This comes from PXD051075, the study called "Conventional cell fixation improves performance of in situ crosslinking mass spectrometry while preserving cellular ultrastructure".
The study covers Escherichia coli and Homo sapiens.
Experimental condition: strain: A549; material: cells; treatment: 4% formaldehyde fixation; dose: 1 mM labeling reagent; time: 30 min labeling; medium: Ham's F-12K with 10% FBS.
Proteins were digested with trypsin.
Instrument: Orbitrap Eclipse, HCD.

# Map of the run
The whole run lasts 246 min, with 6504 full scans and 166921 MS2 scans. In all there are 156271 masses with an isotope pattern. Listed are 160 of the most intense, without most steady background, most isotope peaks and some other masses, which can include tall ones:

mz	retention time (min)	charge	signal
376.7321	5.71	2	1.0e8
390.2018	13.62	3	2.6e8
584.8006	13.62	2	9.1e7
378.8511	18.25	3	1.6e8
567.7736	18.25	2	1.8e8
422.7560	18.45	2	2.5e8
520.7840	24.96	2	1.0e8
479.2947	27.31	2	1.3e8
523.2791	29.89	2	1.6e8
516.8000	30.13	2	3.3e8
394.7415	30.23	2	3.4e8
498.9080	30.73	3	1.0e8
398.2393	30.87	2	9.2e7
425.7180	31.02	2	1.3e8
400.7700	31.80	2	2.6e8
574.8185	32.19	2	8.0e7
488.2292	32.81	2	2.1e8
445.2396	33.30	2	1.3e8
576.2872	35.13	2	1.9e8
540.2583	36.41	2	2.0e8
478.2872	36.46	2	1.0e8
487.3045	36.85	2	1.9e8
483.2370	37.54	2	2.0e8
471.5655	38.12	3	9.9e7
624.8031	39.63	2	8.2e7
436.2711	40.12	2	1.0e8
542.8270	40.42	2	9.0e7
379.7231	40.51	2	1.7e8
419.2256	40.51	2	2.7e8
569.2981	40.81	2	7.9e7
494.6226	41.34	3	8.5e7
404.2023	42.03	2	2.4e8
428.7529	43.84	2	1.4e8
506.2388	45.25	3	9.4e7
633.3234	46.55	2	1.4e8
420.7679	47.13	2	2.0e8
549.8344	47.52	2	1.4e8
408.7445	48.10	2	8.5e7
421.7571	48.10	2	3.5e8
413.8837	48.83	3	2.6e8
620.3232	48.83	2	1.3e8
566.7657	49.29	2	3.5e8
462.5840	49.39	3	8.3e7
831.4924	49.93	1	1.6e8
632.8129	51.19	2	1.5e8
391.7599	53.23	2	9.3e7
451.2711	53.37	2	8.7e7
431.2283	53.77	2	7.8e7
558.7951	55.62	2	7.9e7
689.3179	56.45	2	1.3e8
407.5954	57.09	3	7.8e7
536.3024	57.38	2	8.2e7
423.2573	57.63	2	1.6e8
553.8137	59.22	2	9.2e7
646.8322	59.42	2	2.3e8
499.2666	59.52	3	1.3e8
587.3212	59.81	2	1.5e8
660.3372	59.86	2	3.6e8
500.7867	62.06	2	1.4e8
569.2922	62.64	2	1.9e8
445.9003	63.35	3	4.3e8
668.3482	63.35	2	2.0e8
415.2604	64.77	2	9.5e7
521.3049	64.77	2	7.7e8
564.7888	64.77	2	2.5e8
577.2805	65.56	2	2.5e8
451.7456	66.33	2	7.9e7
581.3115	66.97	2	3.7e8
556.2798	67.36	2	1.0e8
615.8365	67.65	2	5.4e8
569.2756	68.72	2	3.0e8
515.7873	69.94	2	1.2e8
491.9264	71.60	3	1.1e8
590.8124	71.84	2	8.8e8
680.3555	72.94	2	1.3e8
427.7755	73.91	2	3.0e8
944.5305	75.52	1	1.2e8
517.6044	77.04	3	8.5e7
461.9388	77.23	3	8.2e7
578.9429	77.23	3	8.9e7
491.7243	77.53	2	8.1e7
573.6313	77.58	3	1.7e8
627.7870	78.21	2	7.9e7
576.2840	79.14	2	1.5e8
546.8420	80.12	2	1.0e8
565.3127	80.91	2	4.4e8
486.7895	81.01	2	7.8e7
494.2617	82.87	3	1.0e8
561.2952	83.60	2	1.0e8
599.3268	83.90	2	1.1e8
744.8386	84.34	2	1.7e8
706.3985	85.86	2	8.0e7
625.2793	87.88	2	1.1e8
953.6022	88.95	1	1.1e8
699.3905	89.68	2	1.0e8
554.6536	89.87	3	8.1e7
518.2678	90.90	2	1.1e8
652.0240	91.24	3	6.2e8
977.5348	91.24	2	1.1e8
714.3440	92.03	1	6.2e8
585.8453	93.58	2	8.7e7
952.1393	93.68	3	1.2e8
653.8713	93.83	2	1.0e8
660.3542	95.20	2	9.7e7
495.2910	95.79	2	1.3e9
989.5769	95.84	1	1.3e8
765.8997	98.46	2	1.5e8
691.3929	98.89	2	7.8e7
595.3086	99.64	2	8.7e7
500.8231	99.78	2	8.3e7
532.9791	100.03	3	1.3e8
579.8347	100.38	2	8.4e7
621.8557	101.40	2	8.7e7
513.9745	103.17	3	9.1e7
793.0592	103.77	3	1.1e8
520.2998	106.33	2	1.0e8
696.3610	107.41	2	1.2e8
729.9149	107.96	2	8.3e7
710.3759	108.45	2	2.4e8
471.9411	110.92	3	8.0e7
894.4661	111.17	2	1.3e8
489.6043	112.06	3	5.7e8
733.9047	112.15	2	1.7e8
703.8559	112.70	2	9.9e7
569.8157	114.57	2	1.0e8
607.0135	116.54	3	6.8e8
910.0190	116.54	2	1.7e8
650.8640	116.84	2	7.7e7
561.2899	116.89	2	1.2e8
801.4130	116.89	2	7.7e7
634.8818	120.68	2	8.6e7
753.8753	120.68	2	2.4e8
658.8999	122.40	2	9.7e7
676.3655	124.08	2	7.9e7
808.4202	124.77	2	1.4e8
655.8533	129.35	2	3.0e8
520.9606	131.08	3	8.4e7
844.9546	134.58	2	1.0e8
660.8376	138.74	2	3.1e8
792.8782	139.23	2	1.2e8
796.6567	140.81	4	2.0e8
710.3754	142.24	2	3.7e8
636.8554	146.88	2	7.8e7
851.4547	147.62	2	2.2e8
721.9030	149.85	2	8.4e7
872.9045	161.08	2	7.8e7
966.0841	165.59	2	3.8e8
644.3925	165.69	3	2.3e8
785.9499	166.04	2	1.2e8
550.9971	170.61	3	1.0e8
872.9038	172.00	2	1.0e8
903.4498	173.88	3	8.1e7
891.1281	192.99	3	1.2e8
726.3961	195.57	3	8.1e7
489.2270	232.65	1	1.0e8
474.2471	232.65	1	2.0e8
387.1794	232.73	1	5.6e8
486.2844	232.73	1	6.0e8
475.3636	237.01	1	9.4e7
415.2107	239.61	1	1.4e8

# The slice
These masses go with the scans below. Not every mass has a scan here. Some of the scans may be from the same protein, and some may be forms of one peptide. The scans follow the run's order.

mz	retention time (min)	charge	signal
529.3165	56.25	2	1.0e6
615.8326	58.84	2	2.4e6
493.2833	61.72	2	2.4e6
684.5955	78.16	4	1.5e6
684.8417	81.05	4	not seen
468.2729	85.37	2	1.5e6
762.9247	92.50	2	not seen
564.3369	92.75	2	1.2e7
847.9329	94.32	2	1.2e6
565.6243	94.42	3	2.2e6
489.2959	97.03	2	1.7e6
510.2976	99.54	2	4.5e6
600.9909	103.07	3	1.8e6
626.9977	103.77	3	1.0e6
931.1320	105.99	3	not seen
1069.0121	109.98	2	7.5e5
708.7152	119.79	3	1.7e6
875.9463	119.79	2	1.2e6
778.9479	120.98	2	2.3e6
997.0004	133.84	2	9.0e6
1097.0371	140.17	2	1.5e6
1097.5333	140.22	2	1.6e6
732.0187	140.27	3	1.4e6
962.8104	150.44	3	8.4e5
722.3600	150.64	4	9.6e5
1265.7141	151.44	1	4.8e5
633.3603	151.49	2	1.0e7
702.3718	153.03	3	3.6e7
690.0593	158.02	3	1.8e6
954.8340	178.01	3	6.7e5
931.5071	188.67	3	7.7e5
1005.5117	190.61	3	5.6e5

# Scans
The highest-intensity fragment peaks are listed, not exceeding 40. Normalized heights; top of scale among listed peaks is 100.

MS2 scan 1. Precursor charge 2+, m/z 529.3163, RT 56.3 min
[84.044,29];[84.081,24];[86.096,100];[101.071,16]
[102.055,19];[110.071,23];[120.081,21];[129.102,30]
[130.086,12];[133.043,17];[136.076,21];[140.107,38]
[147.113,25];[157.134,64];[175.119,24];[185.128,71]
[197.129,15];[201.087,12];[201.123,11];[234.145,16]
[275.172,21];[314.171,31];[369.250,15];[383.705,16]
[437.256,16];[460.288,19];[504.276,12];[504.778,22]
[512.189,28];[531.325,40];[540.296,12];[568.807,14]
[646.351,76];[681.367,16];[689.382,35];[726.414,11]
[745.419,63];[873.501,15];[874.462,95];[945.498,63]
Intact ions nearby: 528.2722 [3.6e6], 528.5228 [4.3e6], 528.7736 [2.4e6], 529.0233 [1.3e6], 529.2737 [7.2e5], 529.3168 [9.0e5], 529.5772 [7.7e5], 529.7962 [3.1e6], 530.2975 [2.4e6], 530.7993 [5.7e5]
Likeliest peptide: LAK(prop)ADGIVSK
Confidence: 0.40
Protein: Small ribosomal subunit protein eS21 (RPS21, P63220), if the peptide is right
Assignments: K-NH3 immonium = 84.081; L/I immonium = 86.096; y1-H2O = 129.102; y1-NH3 = 130.086; y1 = 147.113; a2 = 157.134; b2 = 185.128; y2 = 234.145; b3 = 369.250; y8++ = 437.256; y7 = 689.382; y8 = 873.501

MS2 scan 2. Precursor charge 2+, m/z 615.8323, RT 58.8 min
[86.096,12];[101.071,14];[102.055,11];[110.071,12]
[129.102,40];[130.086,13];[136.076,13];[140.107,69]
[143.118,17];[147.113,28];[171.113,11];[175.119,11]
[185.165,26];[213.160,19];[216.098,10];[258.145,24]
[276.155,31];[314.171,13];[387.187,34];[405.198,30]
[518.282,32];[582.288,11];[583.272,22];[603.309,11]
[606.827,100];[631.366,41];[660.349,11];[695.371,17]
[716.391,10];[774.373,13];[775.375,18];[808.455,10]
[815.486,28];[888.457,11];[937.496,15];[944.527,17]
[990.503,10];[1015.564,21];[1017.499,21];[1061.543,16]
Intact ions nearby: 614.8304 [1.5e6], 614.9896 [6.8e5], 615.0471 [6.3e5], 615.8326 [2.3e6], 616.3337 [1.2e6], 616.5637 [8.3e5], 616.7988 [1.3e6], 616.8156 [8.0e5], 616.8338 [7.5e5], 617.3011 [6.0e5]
Likeliest peptide: QSAEK(prop)LIEEK
Confidence: 0.90
Protein: Nucleolar RNA helicase 2 (DDX21, Q9NR30)
Assignments: L/I immonium = 86.096; a1 = 101.071; E immonium = 102.055; y1-H2O = 129.102; y1-NH3 = 130.086; y1 = 147.113; b2 = 216.098; y2-H2O = 258.145; y2 = 276.155; int. EK(prop) = 314.171; y3-H2O = 387.187; y3 = 405.198; y4 = 518.282; b5-H2O = 582.288; b5-NH3 = 583.272; parent-H2O++ = 606.827; y5 = 631.366; b6-H2O = 695.371; b7-H2O = 808.455; y6 = 815.486; b8-H2O = 937.496; y7 = 944.527; y8 = 1015.564

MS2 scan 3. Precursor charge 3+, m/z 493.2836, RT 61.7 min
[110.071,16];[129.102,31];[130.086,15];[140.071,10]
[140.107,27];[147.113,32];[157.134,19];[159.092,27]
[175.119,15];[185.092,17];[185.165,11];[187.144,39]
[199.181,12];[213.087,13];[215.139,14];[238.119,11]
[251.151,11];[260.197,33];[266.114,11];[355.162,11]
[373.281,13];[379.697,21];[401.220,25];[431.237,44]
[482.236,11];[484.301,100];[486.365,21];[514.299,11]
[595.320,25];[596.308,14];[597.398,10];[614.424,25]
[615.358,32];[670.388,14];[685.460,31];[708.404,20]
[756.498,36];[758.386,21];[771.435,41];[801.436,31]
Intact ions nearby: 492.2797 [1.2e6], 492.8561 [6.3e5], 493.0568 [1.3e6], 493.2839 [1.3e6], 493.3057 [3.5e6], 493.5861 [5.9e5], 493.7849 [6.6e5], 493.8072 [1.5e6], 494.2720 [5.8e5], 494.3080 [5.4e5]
Likeliest peptide: unassigned

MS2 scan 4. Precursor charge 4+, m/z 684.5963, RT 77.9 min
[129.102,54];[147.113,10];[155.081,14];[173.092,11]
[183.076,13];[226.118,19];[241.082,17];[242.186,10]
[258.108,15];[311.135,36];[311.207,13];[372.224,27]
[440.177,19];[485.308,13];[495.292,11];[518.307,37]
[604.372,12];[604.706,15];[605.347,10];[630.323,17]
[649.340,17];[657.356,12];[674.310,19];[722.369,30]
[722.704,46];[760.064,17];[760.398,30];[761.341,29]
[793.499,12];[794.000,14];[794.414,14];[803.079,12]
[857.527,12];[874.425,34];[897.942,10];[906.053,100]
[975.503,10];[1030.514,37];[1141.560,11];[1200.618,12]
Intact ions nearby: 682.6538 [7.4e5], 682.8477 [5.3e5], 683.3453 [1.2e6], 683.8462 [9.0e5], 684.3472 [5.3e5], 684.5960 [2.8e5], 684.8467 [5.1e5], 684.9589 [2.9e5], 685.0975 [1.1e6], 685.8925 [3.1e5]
Likeliest peptide: EAQELSQNSAIKQDAQSLHGDIPQK
Confidence: 0.90
Protein: Nucleolar RNA helicase 2 (DDX21, Q9NR30)
Assignments: y1-H2O = 129.102; y1 = 147.113; a2 = 173.092; b2-H2O = 183.076; b3-H2O = 311.135; y3 = 372.224; b4-H2O = 440.177; y4 = 485.308; y6 = 657.356; y20+++ = 722.369; y20+++ iso1 = 722.704; y21+++ = 760.064; y21+++ iso1 = 760.398; y7 = 794.414; y22+++ = 803.079; y18++ = 975.503

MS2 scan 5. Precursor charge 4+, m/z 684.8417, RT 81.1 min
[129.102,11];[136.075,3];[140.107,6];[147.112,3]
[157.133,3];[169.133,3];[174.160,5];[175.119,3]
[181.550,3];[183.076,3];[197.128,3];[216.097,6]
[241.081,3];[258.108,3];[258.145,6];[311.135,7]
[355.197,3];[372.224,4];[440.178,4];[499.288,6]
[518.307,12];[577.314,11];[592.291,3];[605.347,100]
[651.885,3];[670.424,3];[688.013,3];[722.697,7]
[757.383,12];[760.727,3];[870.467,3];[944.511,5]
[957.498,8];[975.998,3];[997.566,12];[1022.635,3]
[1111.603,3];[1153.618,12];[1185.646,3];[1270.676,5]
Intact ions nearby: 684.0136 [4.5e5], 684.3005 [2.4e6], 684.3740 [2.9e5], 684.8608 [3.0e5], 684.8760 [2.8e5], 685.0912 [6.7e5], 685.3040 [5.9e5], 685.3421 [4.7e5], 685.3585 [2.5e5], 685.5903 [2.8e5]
Likeliest peptide: EAQELSQN(deam)SAIKQDAQSLHGDIPQK
Confidence: 0.45
Runners-up: EAQELSQNSAIKQ(deam)DAQSLHGDIPQK [0.05]
The peaks do not settle the modification site.
Protein: Nucleolar RNA helicase 2 (DDX21, Q9NR30), if the peptide is right
Assignments under the best match: y1-H2O = 129.102; y1 = 147.112; b2-H2O = 183.076; y2-NH3 = 258.145; b3-H2O = 311.135; y3-NH3 = 355.197; y3 = 372.224; b4-H2O = 440.178; y20+++ = 722.697; y18++ = 975.998

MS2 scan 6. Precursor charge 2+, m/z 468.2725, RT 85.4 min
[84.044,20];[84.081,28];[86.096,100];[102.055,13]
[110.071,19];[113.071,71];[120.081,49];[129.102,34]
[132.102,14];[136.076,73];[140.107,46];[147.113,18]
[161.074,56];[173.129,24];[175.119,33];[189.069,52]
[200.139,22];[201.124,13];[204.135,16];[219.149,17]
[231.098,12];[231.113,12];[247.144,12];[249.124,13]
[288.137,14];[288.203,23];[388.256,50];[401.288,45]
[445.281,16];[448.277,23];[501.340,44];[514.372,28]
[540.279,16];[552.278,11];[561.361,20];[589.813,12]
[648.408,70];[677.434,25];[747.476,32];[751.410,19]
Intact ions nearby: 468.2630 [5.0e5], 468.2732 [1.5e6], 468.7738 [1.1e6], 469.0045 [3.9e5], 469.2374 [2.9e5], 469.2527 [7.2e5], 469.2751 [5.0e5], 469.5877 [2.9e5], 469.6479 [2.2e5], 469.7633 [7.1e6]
Likeliest peptide: GMVFLK(prop)GK
Confidence: 0.90
Protein: Nucleolar RNA helicase 2 (DDX21, Q9NR30)
Assignments: K-NH3 immonium = 84.081; L/I immonium = 86.096; F immonium = 120.081; y1-H2O = 129.102; y1 = 147.113; a2 = 161.074; b2 = 189.069; y2 = 204.135; int. VF-CO = 219.149; int. VF = 247.144; b3 = 288.137; y3 = 388.256; int. FLK(prop) = 445.281; y4 = 501.340; y5 = 648.408; y6 = 747.476

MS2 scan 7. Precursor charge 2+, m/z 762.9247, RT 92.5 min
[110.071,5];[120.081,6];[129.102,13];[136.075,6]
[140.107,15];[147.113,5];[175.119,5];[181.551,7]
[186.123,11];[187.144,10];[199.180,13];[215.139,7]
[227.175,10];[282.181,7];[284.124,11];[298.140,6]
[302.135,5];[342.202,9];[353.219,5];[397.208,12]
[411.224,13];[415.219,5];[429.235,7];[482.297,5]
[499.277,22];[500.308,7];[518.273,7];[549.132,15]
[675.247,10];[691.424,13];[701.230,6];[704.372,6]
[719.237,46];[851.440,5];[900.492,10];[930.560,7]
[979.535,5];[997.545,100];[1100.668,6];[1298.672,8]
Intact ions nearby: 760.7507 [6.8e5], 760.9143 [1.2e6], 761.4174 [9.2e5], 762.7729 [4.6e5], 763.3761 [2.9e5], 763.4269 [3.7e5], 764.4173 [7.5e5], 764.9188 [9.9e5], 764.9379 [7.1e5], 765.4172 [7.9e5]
Likeliest peptide: LLDSVPPTAISHFK
Confidence: 0.99
Protein: Nucleolar RNA helicase 2 (DDX21, Q9NR30)
Assignments: H immonium = 110.071; F immonium = 120.081; y1-H2O = 129.102; y1 = 147.113; a2 = 199.180; b2 = 227.175; int. DSV-H2O = 284.124; int. DSV = 302.135; b3 = 342.202; b4-H2O = 411.224; int. LDSV = 415.219; b4 = 429.235; y9++ = 499.277; y4 = 518.273; y8 = 900.492; y9-H2O = 979.535; y9 = 997.545; y12 = 1298.672

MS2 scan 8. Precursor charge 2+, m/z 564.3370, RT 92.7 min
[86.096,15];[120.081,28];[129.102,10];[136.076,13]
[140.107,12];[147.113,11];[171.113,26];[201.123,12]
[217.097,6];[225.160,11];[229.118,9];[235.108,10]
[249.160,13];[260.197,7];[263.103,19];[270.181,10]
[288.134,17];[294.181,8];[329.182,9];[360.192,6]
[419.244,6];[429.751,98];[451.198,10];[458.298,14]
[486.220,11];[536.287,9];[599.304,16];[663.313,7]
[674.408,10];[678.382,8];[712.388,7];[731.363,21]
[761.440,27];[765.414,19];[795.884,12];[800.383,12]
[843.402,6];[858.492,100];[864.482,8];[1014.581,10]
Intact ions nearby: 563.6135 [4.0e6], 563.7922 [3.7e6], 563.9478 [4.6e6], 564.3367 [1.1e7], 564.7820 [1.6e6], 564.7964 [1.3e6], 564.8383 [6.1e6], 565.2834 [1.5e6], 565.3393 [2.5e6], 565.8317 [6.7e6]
Likeliest peptide: IGVPSATEIIK
Confidence: 0.99
Protein: Nucleolar RNA helicase 2 (DDX21, Q9NR30)
Assignments: L/I immonium = 86.096; y1-H2O = 129.102; y1 = 147.113; b2 = 171.113; y2 = 260.197; b3 = 270.181; y8++ = 429.751; int. PSATE = 486.220; int. PSATEI = 599.304; y6 = 674.408; y7 = 761.440; y8 = 858.492; y10 = 1014.581
Probably co-isolated: FDVSGYPTIK [z=2] - b2 = 263.103; y4 = 458.298; y6 = 678.382; y7 = 765.414; y8 = 864.482

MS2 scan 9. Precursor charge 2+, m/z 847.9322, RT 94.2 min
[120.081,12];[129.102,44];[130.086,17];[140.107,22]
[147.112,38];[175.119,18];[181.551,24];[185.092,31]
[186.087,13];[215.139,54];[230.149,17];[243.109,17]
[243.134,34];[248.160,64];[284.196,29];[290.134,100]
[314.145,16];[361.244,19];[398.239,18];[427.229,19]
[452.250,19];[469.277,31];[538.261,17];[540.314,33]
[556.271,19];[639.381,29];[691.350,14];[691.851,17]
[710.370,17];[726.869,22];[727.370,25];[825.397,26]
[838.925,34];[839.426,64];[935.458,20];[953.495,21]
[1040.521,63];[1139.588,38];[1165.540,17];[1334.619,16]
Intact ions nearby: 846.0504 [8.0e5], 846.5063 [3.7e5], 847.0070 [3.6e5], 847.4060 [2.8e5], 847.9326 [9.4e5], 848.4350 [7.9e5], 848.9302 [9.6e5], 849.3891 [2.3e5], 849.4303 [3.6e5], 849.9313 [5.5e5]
Likeliest peptide: ELANQVSKDFSDITK
Confidence: 0.99
Protein: Nucleolar RNA helicase 2 (DDX21, Q9NR30)
Assignments: F immonium = 120.081; y1-H2O = 129.102; y1-NH3 = 130.086; y1 = 147.112; int. AN = 186.087; a2 = 215.139; y2-H2O = 230.149; int. NQ = 243.109; b2 = 243.134; y2 = 248.160; int. ANQ = 314.145; y3 = 361.244; int. LANQ = 427.229; b5-H2O = 538.261; b5 = 556.271; y12++ = 691.350; y12++ iso1 = 691.851; y6 = 710.370; y13++ = 726.869; y13++ iso1 = 727.370; y7 = 825.397; parent-H2O++ = 838.925; parent-NH3++ = 839.426; y8 = 953.495; y9 = 1040.521; y10 = 1139.588; b12 = 1334.619
Probably co-isolated: AAALAAAVAQDPAASGAPSS [z=2] - y3 = 290.134; b5 = 398.239; b6 = 469.277; b7 = 540.314; b8 = 639.381

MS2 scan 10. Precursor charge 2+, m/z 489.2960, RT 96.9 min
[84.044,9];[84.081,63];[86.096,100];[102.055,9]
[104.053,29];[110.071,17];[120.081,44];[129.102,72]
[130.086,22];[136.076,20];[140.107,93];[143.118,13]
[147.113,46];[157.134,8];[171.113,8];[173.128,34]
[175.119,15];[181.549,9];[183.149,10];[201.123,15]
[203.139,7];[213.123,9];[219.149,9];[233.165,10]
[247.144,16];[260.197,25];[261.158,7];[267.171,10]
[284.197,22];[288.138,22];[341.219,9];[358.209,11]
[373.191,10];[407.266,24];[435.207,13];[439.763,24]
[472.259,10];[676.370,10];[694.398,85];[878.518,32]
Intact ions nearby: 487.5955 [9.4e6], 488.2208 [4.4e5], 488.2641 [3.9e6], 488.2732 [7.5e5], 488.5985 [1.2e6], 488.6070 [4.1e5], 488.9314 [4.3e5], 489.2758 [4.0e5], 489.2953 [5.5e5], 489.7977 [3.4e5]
Likeliest peptide: VK(prop)GMVFLK
Confidence: 0.90
Protein: Nucleolar RNA helicase 2 (DDX21, Q9NR30)
Assignments: K-NH3 immonium = 84.081; L/I immonium = 86.096; M immonium = 104.053; F immonium = 120.081; y1-H2O = 129.102; y1-NH3 = 130.086; y1 = 147.113; int. VF-CO = 219.149; int. FL-CO = 233.165; int. VF = 247.144; y2 = 260.197; int. FL = 261.158; b2-NH3 = 267.171; b2 = 284.197; int. GMV = 288.138; b3 = 341.219; int. K(prop)GM = 373.191; y3 = 407.266; int. GMVF = 435.207; y7++ = 439.763; b4 = 472.259; y6 = 694.398; y7 = 878.518

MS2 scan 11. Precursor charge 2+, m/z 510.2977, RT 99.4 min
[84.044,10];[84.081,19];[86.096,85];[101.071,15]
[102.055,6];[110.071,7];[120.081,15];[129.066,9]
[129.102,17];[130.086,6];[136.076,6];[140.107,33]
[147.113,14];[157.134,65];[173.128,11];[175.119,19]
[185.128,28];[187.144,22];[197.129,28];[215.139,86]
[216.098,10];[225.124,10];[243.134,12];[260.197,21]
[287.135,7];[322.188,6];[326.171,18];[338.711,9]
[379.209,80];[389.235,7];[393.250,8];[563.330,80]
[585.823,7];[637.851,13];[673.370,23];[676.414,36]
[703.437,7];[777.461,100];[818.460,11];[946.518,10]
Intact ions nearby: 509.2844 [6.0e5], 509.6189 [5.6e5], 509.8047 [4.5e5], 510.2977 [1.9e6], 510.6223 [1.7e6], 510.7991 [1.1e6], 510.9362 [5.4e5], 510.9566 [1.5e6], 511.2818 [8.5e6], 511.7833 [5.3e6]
Likeliest peptide: EITLK(prop)GFR
Confidence: 0.90
Protein: Nucleolar RNA helicase 2 (DDX21, Q9NR30) (or a close relative)
Assignments: E-H2O immonium = 84.044; L/I immonium = 86.096; a1 = 102.055; F immonium = 120.081; y1 = 175.119; a2 = 215.139; b2-H2O = 225.124; b2 = 243.134; y2 = 322.188; b3-H2O = 326.171; y5++ = 338.711; y3 = 379.209; y6++ = 389.235; y4 = 563.330; y5 = 676.414; y6 = 777.461

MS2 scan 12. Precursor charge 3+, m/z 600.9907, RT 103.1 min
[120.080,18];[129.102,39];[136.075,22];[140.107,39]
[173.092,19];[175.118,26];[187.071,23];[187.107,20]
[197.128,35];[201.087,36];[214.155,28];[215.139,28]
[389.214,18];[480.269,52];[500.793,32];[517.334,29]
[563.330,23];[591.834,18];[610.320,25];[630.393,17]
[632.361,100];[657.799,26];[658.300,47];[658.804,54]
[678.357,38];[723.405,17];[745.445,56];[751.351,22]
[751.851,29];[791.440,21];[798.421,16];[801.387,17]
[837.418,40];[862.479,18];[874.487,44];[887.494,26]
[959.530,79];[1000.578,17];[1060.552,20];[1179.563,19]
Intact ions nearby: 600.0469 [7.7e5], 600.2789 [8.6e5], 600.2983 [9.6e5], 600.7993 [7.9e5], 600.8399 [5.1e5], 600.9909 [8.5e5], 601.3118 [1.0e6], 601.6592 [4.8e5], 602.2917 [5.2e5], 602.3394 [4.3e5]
Likeliest peptide: ELKEQLGEEIDSK(prop)VK
Confidence: 0.40
Protein: Nucleolar RNA helicase 2 (DDX21, Q9NR30), if the peptide is right
Assignments: y1-H2O = 129.102; a2 = 215.139; y4 = 517.334; b5-H2O = 610.320; y5 = 632.361; b6-H2O = 723.405; y6 = 745.445; y7 = 874.487; y9 = 1060.552

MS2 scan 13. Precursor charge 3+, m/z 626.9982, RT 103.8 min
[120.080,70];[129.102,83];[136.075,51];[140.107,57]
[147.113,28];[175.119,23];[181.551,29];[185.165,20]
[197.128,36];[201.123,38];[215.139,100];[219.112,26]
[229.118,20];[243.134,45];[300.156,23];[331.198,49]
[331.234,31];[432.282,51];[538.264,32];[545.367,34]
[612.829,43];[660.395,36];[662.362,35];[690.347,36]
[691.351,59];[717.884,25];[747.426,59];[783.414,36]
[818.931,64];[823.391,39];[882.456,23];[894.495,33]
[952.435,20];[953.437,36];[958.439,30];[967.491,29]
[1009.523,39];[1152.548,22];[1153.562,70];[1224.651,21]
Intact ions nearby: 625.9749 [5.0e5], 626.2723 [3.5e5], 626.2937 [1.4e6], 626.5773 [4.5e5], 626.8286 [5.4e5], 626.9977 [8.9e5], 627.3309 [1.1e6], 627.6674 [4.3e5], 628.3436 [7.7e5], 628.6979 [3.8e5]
Relative to scan 9, this peptide measures about 184.12 Da heavier. Shared peaks include scan 9's b2 and y1. Shifted by that mass: that scan's y2 to 432.282 (y3 here), y3 to 545.367 (y4 here), y6 to 894.495 (y7 here), y7 to 1009.523 (y8 here), y9 to 1224.651 (y10 here).
Likeliest peptide: ELANQVSKDFSDITK(prop)K
Confidence: 0.90
Protein: Nucleolar RNA helicase 2 (DDX21, Q9NR30)
Assignments: F immonium = 120.080; y1-H2O = 129.102; y1 = 147.113; int. DI-CO = 201.123; a2 = 215.139; int. DI = 229.118; b2 = 243.134; y2 = 331.234; y3 = 432.282; b5-H2O = 538.264; y4 = 545.367; y10++ = 612.829; y5 = 660.395; y11++ = 662.362; y12-NH3++ = 717.884; y6 = 747.426; y13++ = 783.414; y14++ = 818.931; y7 = 894.495; b9-H2O = 967.491; y8 = 1009.523; y10 = 1224.651

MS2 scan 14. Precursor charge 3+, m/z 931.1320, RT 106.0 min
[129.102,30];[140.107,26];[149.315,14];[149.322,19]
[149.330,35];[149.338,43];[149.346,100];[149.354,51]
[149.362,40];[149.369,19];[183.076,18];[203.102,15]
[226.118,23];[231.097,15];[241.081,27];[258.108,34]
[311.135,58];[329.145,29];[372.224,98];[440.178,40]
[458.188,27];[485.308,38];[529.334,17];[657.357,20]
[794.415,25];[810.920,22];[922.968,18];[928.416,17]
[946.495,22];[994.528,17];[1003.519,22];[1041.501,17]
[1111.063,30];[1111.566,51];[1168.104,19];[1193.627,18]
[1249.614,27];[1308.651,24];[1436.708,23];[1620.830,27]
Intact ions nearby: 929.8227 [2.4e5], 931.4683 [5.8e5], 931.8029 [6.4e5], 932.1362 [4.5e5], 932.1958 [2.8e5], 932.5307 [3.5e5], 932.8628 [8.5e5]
Against scan 4, the neutral mass is about 56.02 Da heavier. Recurring here: that scan's y3, y4, y6 and y7. Shifted by that mass, divided by the ion's charge: scan 4's y18++ to 1003.519.
Likeliest peptide: EAQELSQNSAIK(prop)QDAQSLHGDIPQK
Confidence: 0.90
Protein: Nucleolar RNA helicase 2 (DDX21, Q9NR30)
Assignments: y1-H2O = 129.102; b2-H2O = 183.076; int. PQ = 226.118; int. QE = 258.108; b3-H2O = 311.135; b3 = 329.145; y3 = 372.224; b4-H2O = 440.178; b4 = 458.188; y4 = 485.308; y6 = 657.357; y7 = 794.415; y14++ = 810.920; y17++ = 946.495; y9 = 994.528; y18++ = 1003.519; y20++ = 1111.063; y20++ iso1 = 1111.566; y11 = 1193.627; y12 = 1308.651; y13 = 1436.708; y14 = 1620.830

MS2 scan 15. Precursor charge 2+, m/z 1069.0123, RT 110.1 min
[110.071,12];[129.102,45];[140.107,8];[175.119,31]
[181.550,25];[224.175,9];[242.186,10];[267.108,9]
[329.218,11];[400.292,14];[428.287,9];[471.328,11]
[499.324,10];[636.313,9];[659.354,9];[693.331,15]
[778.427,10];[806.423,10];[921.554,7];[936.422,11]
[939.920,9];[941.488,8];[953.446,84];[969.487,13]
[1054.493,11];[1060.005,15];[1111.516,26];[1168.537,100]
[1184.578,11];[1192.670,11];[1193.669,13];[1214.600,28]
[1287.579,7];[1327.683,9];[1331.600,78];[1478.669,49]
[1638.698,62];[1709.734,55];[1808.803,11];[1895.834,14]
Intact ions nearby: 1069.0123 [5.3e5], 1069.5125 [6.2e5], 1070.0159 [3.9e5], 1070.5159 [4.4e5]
Likeliest peptide: KLSVAC(cam)FYGGTPYGGQFER
Confidence: 0.99
Protein: Nucleolar RNA helicase 2 (DDX21, Q9NR30)
Assignments: y1 = 175.119; b2-H2O = 224.175; b2 = 242.186; b3 = 329.218; a4 = 400.292; b4 = 428.287; a5 = 471.328; b5 = 499.324; y5 = 636.313; b6 = 659.354; y6 = 693.331; a7 = 778.427; b7 = 806.423; y8-NH3 = 936.422; a8 = 941.488; y8 = 953.446; b8 = 969.487; y9 = 1054.493; parent-H2O++ = 1060.005; y10 = 1111.516; y11 = 1168.537; b11 = 1184.578; y12 = 1331.600; y13 = 1478.669; y14 = 1638.698; y15 = 1709.734; y16 = 1808.803; y17 = 1895.834

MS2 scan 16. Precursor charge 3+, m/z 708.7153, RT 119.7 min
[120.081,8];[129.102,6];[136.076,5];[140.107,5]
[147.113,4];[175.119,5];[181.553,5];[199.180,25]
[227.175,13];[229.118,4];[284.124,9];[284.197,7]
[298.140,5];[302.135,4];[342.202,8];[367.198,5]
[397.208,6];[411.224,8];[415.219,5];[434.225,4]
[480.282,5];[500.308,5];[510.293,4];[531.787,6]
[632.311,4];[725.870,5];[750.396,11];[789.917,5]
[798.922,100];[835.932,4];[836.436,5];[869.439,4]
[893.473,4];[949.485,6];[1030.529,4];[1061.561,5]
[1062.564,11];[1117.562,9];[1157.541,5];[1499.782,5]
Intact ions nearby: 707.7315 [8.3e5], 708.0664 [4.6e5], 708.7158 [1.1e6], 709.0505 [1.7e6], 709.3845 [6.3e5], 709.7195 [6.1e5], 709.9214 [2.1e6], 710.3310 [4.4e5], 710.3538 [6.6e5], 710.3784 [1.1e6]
Relative to scan 7, the neutral mass is about 599.29 Da heavier. The peaks in common include scan 7's b2, b3 and y1. Moved by the same mass, divided by the ion's charge: that scan's y4 to 1117.562 (y9 here), y8 to 1499.782 (y13 here), y9++ to 798.922 (y14++ here).
Likeliest peptide: LLDSVPPTAISHFK(prop)QSAEK
Confidence: 0.85
Protein: Nucleolar RNA helicase 2 (DDX21, Q9NR30)
Assignments: F immonium = 120.081; y1-H2O = 129.102; y1 = 147.113; a2 = 199.180; b2 = 227.175; int. LD = 229.118; int. DSV-H2O = 284.124; int. DSV = 302.135; b3 = 342.202; int. PPTA = 367.198; b4-H2O = 411.224; int. LDSV = 415.219; y4 = 434.225; int. PPTAI = 480.282; b5-H2O = 510.293; y13++ = 750.396; y14-H2O++ = 789.917; y14++ = 798.922; y7 = 893.473; y17++ = 949.485; y8 = 1030.529; parent++ = 1062.564; y9 = 1117.562; y13 = 1499.782

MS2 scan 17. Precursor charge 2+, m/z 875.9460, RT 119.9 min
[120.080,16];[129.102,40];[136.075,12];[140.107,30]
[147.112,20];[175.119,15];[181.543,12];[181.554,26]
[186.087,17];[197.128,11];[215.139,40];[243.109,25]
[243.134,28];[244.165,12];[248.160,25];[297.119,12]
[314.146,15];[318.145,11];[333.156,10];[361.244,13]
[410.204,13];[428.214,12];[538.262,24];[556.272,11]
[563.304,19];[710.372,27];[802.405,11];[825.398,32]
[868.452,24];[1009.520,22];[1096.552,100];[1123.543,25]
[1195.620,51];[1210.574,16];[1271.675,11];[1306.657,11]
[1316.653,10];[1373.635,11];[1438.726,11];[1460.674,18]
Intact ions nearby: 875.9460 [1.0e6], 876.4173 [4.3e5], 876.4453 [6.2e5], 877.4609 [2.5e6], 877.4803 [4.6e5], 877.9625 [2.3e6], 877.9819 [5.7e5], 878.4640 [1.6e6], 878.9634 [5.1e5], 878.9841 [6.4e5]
Compared with scan 9, the neutral mass is about 56.03 Da heavier. Shared peaks include scan 9's b2, b5, y1, y2, y3, y6 and y7. Shifted by that mass: scan 9's y8 to 1009.520, y9 to 1096.552, y10 to 1195.620.
Likeliest peptide: ELANQVSK(prop)DFSDITK
Confidence: 0.90
Protein: Nucleolar RNA helicase 2 (DDX21, Q9NR30)
Assignments: F immonium = 120.080; y1-H2O = 129.102; y1 = 147.112; int. AN = 186.087; a2 = 215.139; int. NQ = 243.109; b2 = 243.134; y2 = 248.160; int. ANQ = 314.146; y3 = 361.244; b4-H2O = 410.204; b4 = 428.214; b5-H2O = 538.262; b5 = 556.272; y5 = 563.304; y6 = 710.372; y7 = 825.398; y8 = 1009.520; y9 = 1096.552; y10 = 1195.620; y11-NH3 = 1306.657

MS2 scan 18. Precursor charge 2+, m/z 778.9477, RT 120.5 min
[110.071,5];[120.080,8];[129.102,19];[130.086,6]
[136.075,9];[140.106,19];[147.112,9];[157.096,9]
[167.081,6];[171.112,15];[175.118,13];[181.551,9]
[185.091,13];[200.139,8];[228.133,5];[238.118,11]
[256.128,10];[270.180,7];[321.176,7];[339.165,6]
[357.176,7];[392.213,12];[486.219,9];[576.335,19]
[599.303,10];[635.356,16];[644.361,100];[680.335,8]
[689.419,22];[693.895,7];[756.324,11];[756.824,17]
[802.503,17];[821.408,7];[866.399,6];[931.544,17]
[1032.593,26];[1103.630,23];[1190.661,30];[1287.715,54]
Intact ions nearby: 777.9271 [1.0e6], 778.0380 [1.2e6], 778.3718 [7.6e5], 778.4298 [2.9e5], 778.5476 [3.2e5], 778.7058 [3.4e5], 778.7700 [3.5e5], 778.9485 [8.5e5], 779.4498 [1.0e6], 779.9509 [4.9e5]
Compared with scan 8, this peptide measures about 429.22 Da heavier. Recurring here: that scan's b2, b3 and y1. Moved by the same mass, divided by the ion's charge: scan 8's y2 to 689.419 (y6 here), y6 to 1103.630 (y10 here), y7 to 1190.661 (y11 here), y8 to 1287.715 (y12 here), y8++ to 644.361 (y12++ here).
Likeliest peptide: IGVPSATEIIK(prop)ASSK
Confidence: 0.90
Protein: Nucleolar RNA helicase 2 (DDX21, Q9NR30)
Assignments: y1-H2O = 129.102; y1-NH3 = 130.086; y1 = 147.112; int. GV = 157.096; int. PS-H2O = 167.081; b2 = 171.112; int. PS = 185.091; int. PSA-H2O = 238.118; int. PSA = 256.128; b3 = 270.180; y3 = 321.176; int. PSAT = 357.176; y4 = 392.213; int. PSATE = 486.219; y5 = 576.335; int. PSATEI = 599.303; y12-H2O++ = 635.356; y12++ = 644.361; y6 = 689.419; y13++ = 693.895; y7 = 802.503; y8 = 931.544; y9 = 1032.593; y10 = 1103.630; y11 = 1190.661; y12 = 1287.715

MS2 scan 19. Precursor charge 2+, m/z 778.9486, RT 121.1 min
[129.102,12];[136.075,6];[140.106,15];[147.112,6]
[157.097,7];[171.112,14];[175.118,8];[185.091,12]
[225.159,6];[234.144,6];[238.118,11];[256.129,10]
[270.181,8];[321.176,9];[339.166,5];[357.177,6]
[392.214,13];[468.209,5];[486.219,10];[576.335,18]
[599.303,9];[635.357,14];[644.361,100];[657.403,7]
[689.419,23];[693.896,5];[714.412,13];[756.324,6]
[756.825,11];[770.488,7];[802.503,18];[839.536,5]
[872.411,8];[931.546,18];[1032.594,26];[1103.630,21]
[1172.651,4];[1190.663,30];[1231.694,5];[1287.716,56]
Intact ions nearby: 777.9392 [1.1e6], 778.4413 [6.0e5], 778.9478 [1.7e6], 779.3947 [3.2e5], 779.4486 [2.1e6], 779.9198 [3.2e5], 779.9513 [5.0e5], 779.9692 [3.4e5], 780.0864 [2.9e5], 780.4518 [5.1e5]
Same precursor as scan 18. Recurring here: that scan's y7, y8, y9, y10, y11, y12, y12++ and y13++.
Likeliest peptide: IGVPSATEIIK(prop)ASSK
Confidence: 0.90
Protein: Nucleolar RNA helicase 2 (DDX21, Q9NR30)
Assignments: y1-H2O = 129.102; y1 = 147.112; int. GV = 157.097; b2 = 171.112; int. PS = 185.091; y2 = 234.144; int. PSA-H2O = 238.118; int. PSA = 256.129; b3 = 270.181; y3 = 321.176; int. PSAT = 357.177; y4 = 392.214; int. PSATE = 486.219; y5 = 576.335; int. PSATEI = 599.303; y12-H2O++ = 635.357; y12++ = 644.361; y6 = 689.419; y13++ = 693.896; y7 = 802.503; y8 = 931.546; y9 = 1032.594; y10 = 1103.630; y11-H2O = 1172.651; y11 = 1190.663; y12 = 1287.716

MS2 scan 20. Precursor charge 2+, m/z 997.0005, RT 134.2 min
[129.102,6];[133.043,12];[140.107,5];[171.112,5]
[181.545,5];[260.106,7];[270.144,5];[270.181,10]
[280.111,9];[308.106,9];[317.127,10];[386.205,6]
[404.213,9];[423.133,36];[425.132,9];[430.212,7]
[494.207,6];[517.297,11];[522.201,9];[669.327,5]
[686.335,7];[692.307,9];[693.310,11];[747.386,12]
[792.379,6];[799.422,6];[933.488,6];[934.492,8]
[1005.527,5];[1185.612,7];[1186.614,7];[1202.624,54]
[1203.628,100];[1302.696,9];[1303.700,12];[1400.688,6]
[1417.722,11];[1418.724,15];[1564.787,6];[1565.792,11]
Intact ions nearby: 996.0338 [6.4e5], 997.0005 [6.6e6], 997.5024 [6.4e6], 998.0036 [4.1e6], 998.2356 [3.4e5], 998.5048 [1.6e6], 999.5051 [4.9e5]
Likeliest peptide: LGVC(cam)FDVPTASVTEIQEK
Confidence: 0.99
Protein: Nucleolar RNA helicase 2 (DDX21, Q9NR30)
Assignments: y1-H2O = 129.102; C(cam) immonium = 133.043; b2 = 171.112; int. PTA = 270.144; b3 = 270.181; int. GVC(cam) = 317.127; y3-H2O = 386.205; y3 = 404.213; int. C(cam)FD = 423.133; b4 = 430.212; y4 = 517.297; int. VC(cam)FD = 522.201; b6 = 692.307; y6 = 747.386; y8 = 933.488; y11 = 1202.624

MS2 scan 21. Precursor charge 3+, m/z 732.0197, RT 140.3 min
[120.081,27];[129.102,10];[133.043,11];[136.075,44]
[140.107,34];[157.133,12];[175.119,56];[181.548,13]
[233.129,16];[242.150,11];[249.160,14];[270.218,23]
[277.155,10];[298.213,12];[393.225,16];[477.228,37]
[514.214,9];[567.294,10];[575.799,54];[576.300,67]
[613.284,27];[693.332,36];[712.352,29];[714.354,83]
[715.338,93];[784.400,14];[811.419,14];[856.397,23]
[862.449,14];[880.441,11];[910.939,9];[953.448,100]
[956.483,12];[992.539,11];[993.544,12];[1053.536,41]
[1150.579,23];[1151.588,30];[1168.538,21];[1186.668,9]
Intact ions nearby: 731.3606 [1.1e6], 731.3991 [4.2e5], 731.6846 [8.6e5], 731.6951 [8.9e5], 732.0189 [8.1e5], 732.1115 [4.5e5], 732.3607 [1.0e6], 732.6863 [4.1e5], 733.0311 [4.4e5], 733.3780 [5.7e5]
Likeliest peptide: K(prop)LSVAC(cam)FYGGTPYGGQFER isolated at M+1
Confidence: 0.35
Protein: Nucleolar RNA helicase 2 (DDX21, Q9NR30), if the peptide is right
Assignments: F immonium = 120.081; C(cam) immonium = 133.043; Y immonium = 136.075; a1 = 157.133; y1 = 175.119; a2 = 270.218; b2 = 298.213; y8++ = 477.228; y6 = 693.332; y7 = 856.397; b7 = 862.449; y8 = 953.448; y11 = 1168.538

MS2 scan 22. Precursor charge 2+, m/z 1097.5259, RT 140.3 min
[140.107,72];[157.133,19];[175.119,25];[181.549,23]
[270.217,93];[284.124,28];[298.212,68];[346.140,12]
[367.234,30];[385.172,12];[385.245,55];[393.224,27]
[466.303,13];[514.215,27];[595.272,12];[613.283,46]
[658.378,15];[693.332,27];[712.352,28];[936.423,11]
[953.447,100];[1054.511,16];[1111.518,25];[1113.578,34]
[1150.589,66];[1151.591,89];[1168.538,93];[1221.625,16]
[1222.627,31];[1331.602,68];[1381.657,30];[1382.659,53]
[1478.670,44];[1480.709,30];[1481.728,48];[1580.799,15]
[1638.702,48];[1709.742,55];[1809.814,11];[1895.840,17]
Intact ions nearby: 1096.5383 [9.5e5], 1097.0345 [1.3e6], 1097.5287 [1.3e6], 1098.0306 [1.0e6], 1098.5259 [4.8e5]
Likeliest peptide: K(prop)LSVAC(cam)FYGGTPYGGQFER isolated at M+1
Confidence: 0.70
Protein: Nucleolar RNA helicase 2 (DDX21, Q9NR30), if the peptide is right
Assignments: a1 = 157.133; y1 = 175.119; a2 = 270.217; b2 = 298.212; b3-H2O = 367.234; b3 = 385.245; b4-H2O = 466.303; y6 = 693.332; y8-NH3 = 936.423; y8 = 953.447; y10 = 1111.518; y11 = 1168.538; y12 = 1331.602; y13 = 1478.670; y14 = 1638.702; y15 = 1709.742; y17 = 1895.840

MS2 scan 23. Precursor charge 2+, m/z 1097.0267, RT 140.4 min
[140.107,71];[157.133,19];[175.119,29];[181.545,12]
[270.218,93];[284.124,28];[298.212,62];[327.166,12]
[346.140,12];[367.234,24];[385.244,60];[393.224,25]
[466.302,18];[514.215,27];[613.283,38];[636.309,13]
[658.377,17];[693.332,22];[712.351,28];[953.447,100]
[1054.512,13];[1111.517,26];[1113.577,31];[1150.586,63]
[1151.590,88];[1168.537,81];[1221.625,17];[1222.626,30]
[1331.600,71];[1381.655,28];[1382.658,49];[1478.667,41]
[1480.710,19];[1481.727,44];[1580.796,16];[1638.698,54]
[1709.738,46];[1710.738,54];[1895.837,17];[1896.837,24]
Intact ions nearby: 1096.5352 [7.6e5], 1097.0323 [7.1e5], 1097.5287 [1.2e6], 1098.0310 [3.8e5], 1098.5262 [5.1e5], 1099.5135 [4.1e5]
Compared with scan 15, the neutral mass is about 56.03 Da heavier. Shared peaks include that scan's y8, y10, y11, y12, y13, y14, y15 and y17. Shifted by that mass: that scan's b2 to 298.212, b3 to 385.244.
Likeliest peptide: K(prop)LSVAC(cam)FYGGTPYGGQFER
Confidence: 0.85
Protein: Nucleolar RNA helicase 2 (DDX21, Q9NR30)
Assignments: a1 = 157.133; y1 = 175.119; a2 = 270.218; b2 = 298.212; b3-H2O = 367.234; b3 = 385.244; b4-H2O = 466.302; y5 = 636.309; y6 = 693.332; y8 = 953.447; y10 = 1111.517; y11 = 1168.537; y12 = 1331.600; y13 = 1478.667; y14 = 1638.698; y15 = 1709.738; y15 iso1 = 1710.738; y17 = 1895.837; y17 iso1 = 1896.837

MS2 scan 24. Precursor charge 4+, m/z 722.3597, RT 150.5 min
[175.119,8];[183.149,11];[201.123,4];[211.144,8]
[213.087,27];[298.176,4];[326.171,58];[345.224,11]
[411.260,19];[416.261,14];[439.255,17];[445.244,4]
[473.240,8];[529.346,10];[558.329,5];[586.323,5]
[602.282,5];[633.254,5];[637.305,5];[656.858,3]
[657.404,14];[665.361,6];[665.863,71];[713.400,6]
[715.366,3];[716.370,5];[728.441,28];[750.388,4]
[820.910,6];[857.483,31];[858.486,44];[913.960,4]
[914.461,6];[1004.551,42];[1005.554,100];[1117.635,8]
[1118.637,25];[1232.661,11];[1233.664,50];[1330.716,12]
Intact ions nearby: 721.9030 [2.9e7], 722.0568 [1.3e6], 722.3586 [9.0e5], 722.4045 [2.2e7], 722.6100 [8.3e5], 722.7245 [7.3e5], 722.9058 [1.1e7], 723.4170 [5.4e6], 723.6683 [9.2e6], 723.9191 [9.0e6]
Likeliest peptide: no confident match

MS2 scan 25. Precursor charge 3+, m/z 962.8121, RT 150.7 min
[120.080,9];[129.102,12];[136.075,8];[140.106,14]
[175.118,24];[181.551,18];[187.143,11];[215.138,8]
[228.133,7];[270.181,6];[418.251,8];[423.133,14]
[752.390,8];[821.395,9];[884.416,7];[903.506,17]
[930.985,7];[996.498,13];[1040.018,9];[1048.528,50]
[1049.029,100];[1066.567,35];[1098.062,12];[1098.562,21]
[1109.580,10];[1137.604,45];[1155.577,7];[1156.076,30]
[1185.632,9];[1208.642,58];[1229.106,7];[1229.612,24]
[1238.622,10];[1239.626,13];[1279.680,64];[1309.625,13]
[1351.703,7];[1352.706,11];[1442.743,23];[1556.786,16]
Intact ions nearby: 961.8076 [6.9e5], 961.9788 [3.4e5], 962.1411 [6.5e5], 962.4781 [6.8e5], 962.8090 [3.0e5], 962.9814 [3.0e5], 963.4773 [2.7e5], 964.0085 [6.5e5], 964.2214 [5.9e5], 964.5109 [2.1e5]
Likeliest peptide: LGVC(cam)FDVPTASVTEIQEK(prop)WHDSRR
Confidence: 0.35
Protein: Nucleolar RNA helicase 2 (DDX21, Q9NR30), if the peptide is right
Assignments: F immonium = 120.080; y1 = 175.118; b3 = 270.181; y3 = 418.251; y17-NH3++ = 1040.018; y17++ = 1048.528; y17++ iso1 = 1049.029; y18++ = 1098.062; y18++ iso1 = 1098.562; y19++ = 1155.577; y20++ = 1229.106

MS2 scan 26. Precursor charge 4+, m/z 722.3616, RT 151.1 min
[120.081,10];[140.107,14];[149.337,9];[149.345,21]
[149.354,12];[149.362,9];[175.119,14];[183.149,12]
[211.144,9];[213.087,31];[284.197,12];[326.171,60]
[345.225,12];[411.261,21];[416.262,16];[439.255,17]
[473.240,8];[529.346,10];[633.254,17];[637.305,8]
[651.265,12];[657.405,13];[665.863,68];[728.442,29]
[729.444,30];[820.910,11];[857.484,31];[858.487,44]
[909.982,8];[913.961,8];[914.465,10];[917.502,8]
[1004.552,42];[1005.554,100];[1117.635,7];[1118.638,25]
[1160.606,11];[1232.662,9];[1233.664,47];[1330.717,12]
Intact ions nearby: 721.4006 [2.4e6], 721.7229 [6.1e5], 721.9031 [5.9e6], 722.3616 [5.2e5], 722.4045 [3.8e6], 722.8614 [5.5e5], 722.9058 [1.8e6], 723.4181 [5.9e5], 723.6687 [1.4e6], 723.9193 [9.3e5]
Likeliest peptide: unidentified

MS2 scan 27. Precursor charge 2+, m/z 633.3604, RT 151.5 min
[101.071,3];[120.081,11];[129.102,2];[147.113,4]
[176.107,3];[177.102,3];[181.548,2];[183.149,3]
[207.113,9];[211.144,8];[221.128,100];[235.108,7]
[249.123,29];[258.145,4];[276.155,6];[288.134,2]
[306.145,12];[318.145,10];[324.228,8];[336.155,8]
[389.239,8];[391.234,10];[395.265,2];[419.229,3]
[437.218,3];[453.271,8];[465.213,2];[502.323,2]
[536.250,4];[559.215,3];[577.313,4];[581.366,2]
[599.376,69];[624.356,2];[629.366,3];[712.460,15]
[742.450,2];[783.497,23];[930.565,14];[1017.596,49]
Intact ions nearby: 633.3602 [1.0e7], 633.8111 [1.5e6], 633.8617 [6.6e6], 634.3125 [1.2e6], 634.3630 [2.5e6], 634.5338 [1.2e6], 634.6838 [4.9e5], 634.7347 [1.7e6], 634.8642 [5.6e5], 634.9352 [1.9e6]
Likeliest peptide: TFSFAIPLIEK
Confidence: 0.99
Protein: Nucleolar RNA helicase 2 (DDX21, Q9NR30)
Assignments: F immonium = 120.081; y1-H2O = 129.102; y1 = 147.113; int. IP-CO = 183.149; int. FS-CO = 207.113; int. IP = 211.144; a2 = 221.128; int. FS = 235.108; b2 = 249.123; y2-H2O = 258.145; y2 = 276.155; int. SFA-H2O = 288.134; int. SFA = 306.145; b3-H2O = 318.145; int. IPL = 324.228; b3 = 336.155; y3 = 389.239; int. AIPL = 395.265; int. SFAI = 419.229; int. PLIE = 453.271; b4-H2O = 465.213; y4 = 502.323; b5-H2O = 536.250; y5-H2O = 581.366; y5 = 599.376; parent-H2O++ = 624.356; y6 = 712.460; y7 = 783.497; y8 = 930.565; y9 = 1017.596

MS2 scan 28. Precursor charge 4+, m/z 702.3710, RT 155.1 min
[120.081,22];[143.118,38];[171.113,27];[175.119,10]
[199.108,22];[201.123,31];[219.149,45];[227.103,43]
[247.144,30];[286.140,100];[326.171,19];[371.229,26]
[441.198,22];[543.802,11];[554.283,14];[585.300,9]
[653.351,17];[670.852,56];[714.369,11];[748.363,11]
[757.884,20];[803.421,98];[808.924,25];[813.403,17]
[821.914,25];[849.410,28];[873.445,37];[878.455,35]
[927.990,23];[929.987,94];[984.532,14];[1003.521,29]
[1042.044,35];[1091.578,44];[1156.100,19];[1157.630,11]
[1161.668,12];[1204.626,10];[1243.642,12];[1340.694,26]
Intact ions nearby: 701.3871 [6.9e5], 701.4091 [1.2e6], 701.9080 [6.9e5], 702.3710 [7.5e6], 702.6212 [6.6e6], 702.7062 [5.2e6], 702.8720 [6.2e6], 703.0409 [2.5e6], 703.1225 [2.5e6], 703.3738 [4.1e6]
Likeliest peptide: GLDIPEVDLVIQSSPPKDVESYIHR
Confidence: 0.99
Protein: Nucleolar RNA helicase 2 (DDX21, Q9NR30)
Assignments: a2 = 143.118; b2 = 171.113; y1 = 175.119; int. PE-CO = 199.108; int. PE = 227.103; b3 = 286.140; int. DIP = 326.171; int. PEVD = 441.198; int. PEVDL = 554.283; int. PEVDLV = 653.351; y11++ = 670.852; y12++ = 714.369; y13++ = 757.884; y21+++ = 803.421; y14-NH3++ = 813.403; y14++ = 821.914; y15++ = 878.455; y16++ = 927.990; y17++ = 984.532; y18++ = 1042.044; y19++ = 1091.578; y20++ = 1156.100; y21++ = 1204.626; y10 = 1243.642; y11 = 1340.694
Probably co-isolated: VFLENVIRDAVTYTEHAK [z=3] - b2 = 247.144; y5 = 585.300; y6 = 748.363; y7 = 849.410; b10 = 1157.630

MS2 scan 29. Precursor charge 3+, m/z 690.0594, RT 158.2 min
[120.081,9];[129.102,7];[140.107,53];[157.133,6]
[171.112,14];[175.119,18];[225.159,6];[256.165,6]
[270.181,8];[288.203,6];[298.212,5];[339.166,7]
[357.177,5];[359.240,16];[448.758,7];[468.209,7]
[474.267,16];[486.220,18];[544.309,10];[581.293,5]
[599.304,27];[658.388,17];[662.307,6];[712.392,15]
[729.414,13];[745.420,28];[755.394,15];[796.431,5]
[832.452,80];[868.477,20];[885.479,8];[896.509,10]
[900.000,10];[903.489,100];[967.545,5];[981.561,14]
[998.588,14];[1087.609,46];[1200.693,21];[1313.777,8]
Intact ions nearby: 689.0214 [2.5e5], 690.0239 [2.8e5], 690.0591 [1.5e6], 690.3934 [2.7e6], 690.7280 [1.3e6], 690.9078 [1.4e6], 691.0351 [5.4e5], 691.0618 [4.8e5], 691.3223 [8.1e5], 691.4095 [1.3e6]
Against scan 19, this peptide measures about 511.27 Da heavier. The peaks in common include scan 19's b2 and b3. Moved by the same mass: that scan's y1 to 658.388 (y5 here), y2 to 745.420 (y6 here), y3 to 832.452 (y7 here), y4 to 903.489 (y8 here), y5 to 1087.609 (y9 here).
Likeliest peptide: IGVPSATEIIK(prop)ASSK(prop)DAIR
Confidence: 0.90
Protein: Nucleolar RNA helicase 2 (DDX21, Q9NR30)
Assignments: b2 = 171.112; y1 = 175.119; int. K(prop)A = 256.165; b3 = 270.181; y2 = 288.203; int. IK(prop) = 298.212; int. PSAT = 357.177; y3 = 359.240; y4 = 474.267; int. PSATE = 486.220; y9++ = 544.309; int. PSATEI = 599.304; y5 = 658.388; y6 = 745.420; b8 = 755.394; y7 = 832.452; b9 = 868.477; y8-H2O = 885.479; y16++ = 900.000; y8 = 903.489; b10 = 981.561; y9 = 1087.609; y10 = 1200.693; y11 = 1313.777

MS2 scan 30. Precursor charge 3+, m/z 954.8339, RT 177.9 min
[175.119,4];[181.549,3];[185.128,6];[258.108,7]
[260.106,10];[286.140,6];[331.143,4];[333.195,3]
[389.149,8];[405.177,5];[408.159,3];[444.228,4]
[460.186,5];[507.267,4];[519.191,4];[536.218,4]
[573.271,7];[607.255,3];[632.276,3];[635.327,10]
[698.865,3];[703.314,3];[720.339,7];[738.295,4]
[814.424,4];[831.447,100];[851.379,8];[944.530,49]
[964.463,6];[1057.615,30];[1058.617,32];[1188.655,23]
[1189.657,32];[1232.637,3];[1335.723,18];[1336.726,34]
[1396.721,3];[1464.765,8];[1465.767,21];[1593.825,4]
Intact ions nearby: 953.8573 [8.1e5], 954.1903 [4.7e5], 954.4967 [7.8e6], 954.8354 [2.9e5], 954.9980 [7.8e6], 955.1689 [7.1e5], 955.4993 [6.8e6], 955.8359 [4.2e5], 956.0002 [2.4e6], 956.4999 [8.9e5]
Likeliest peptide: GLDIPEVDLVIQSSPPK(prop)DVESYIHR
Confidence: 0.25
Protein: Nucleolar RNA helicase 2 (DDX21, Q9NR30), if the peptide is right
Assignments: y1 = 175.119; b3 = 286.140; y11++ = 698.865; y21++ = 1232.637; y11 = 1396.721

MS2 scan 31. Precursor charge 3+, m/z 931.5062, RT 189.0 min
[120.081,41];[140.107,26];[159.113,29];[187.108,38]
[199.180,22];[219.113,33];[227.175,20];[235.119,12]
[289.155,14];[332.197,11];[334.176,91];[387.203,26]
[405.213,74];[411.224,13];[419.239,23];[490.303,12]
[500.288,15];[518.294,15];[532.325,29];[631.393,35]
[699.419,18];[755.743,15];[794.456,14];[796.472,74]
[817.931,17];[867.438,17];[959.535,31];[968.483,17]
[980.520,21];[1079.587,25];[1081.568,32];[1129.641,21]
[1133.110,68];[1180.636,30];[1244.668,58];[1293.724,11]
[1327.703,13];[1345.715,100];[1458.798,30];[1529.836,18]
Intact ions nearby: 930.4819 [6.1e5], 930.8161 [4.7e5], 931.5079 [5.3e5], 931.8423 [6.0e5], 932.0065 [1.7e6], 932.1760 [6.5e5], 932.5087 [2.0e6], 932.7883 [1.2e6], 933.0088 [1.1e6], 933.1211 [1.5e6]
Likeliest peptide: unknown

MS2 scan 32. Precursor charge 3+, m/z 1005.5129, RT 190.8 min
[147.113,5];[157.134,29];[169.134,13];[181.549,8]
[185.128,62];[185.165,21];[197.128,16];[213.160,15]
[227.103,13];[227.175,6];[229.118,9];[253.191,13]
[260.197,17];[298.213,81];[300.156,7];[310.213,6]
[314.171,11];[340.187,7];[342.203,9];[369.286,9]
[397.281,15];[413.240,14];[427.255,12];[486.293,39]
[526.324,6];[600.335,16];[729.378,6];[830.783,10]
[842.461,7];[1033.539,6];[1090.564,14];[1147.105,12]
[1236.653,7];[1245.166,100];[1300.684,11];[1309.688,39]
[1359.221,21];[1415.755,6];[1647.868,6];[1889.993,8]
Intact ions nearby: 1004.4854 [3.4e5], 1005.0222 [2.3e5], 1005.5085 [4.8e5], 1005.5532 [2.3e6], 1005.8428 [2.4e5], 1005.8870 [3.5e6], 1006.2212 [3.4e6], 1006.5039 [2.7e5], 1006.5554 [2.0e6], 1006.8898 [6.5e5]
Likeliest peptide: KKWIHC(cam)FEGVTAIIFC(cam)VELSGYDLK isolated at M+1
Confidence: 0.55
Protein: Guanine nucleotide-binding protein G(z) subunit alpha (GNAZ, P19086), if the peptide is right
Assignments: y1 = 147.113; y2 = 260.197; b12++ = 729.378; b14++ = 842.461

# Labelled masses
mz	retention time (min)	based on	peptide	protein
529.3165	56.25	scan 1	LAK(prop)ADGIVSK (only a guess)	RPS21, if the peptide is right
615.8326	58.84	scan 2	QSAEK(prop)LIEEK	DDX21
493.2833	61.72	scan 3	no label	-
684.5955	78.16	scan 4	EAQELSQNSAIKQDAQSLHGDIPQK	DDX21
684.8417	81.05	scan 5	EAQELSQN(deam)SAIKQDAQSLHGDIPQK (only a guess)	DDX21, if the peptide is right
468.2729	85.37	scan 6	GMVFLK(prop)GK	DDX21
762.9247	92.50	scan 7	LLDSVPPTAISHFK	DDX21
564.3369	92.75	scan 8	IGVPSATEIIK	DDX21
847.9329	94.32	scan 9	ELANQVSKDFSDITK	DDX21
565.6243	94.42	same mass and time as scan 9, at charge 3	ELANQVSKDFSDITK	DDX21
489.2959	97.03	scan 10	VK(prop)GMVFLK	DDX21
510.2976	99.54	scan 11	EITLK(prop)GFR	DDX21 (or a close relative)
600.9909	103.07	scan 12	ELKEQLGEEIDSK(prop)VK (only a guess)	DDX21, if the peptide is right
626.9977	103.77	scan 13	ELANQVSKDFSDITK(prop)K	DDX21
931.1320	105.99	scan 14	EAQELSQNSAIK(prop)QDAQSLHGDIPQK	DDX21
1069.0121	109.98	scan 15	KLSVAC(cam)FYGGTPYGGQFER	DDX21
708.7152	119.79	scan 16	LLDSVPPTAISHFK(prop)QSAEK	DDX21
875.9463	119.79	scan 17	ELANQVSK(prop)DFSDITK	DDX21
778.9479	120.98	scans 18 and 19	IGVPSATEIIK(prop)ASSK	DDX21
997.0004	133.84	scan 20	LGVC(cam)FDVPTASVTEIQEK	DDX21
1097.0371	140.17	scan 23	K(prop)LSVAC(cam)FYGGTPYGGQFER	DDX21
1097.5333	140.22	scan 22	K(prop)LSVAC(cam)FYGGTPYGGQFER isolated at M+1 (uncertain)	DDX21, if the peptide is right
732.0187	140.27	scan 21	K(prop)LSVAC(cam)FYGGTPYGGQFER isolated at M+1 (only a guess)	DDX21, if the peptide is right
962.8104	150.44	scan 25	LGVC(cam)FDVPTASVTEIQEK(prop)WHDSRR (only a guess)	DDX21, if the peptide is right
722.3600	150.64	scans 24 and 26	no label	-
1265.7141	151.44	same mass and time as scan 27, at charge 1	TFSFAIPLIEK	DDX21
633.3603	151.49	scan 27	TFSFAIPLIEK	DDX21
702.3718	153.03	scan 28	GLDIPEVDLVIQSSPPKDVESYIHR	DDX21
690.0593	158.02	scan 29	IGVPSATEIIK(prop)ASSK(prop)DAIR	DDX21
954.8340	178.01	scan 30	GLDIPEVDLVIQSSPPK(prop)DVESYIHR (only a guess)	DDX21, if the peptide is right
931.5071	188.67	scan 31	no label	-
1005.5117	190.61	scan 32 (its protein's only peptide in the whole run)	KKWIHC(cam)FEGVTAIIFC(cam)VELSGYDLK isolated at M+1 (uncertain)	GNAZ, if the peptide is right (rests on one peptide)

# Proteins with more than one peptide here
- Scans 2, 4, 6, 7, 8, 9, 10, 11, 13, 14, 15, 16, 17, 18, 19, 20, 23, 27, 28 and 29: 16 peptides of Nucleolar RNA helicase 2 (DDX21, Q9NR30). These scans cover residues 237-247, 271-304, 450-474, 477-484, 500-524, 563-605 and 669-696 of its 783 residues. 1 of the peptides could also come from a close relative. Scans 5, 12, 21, 22, 25 and 30 may belong here too.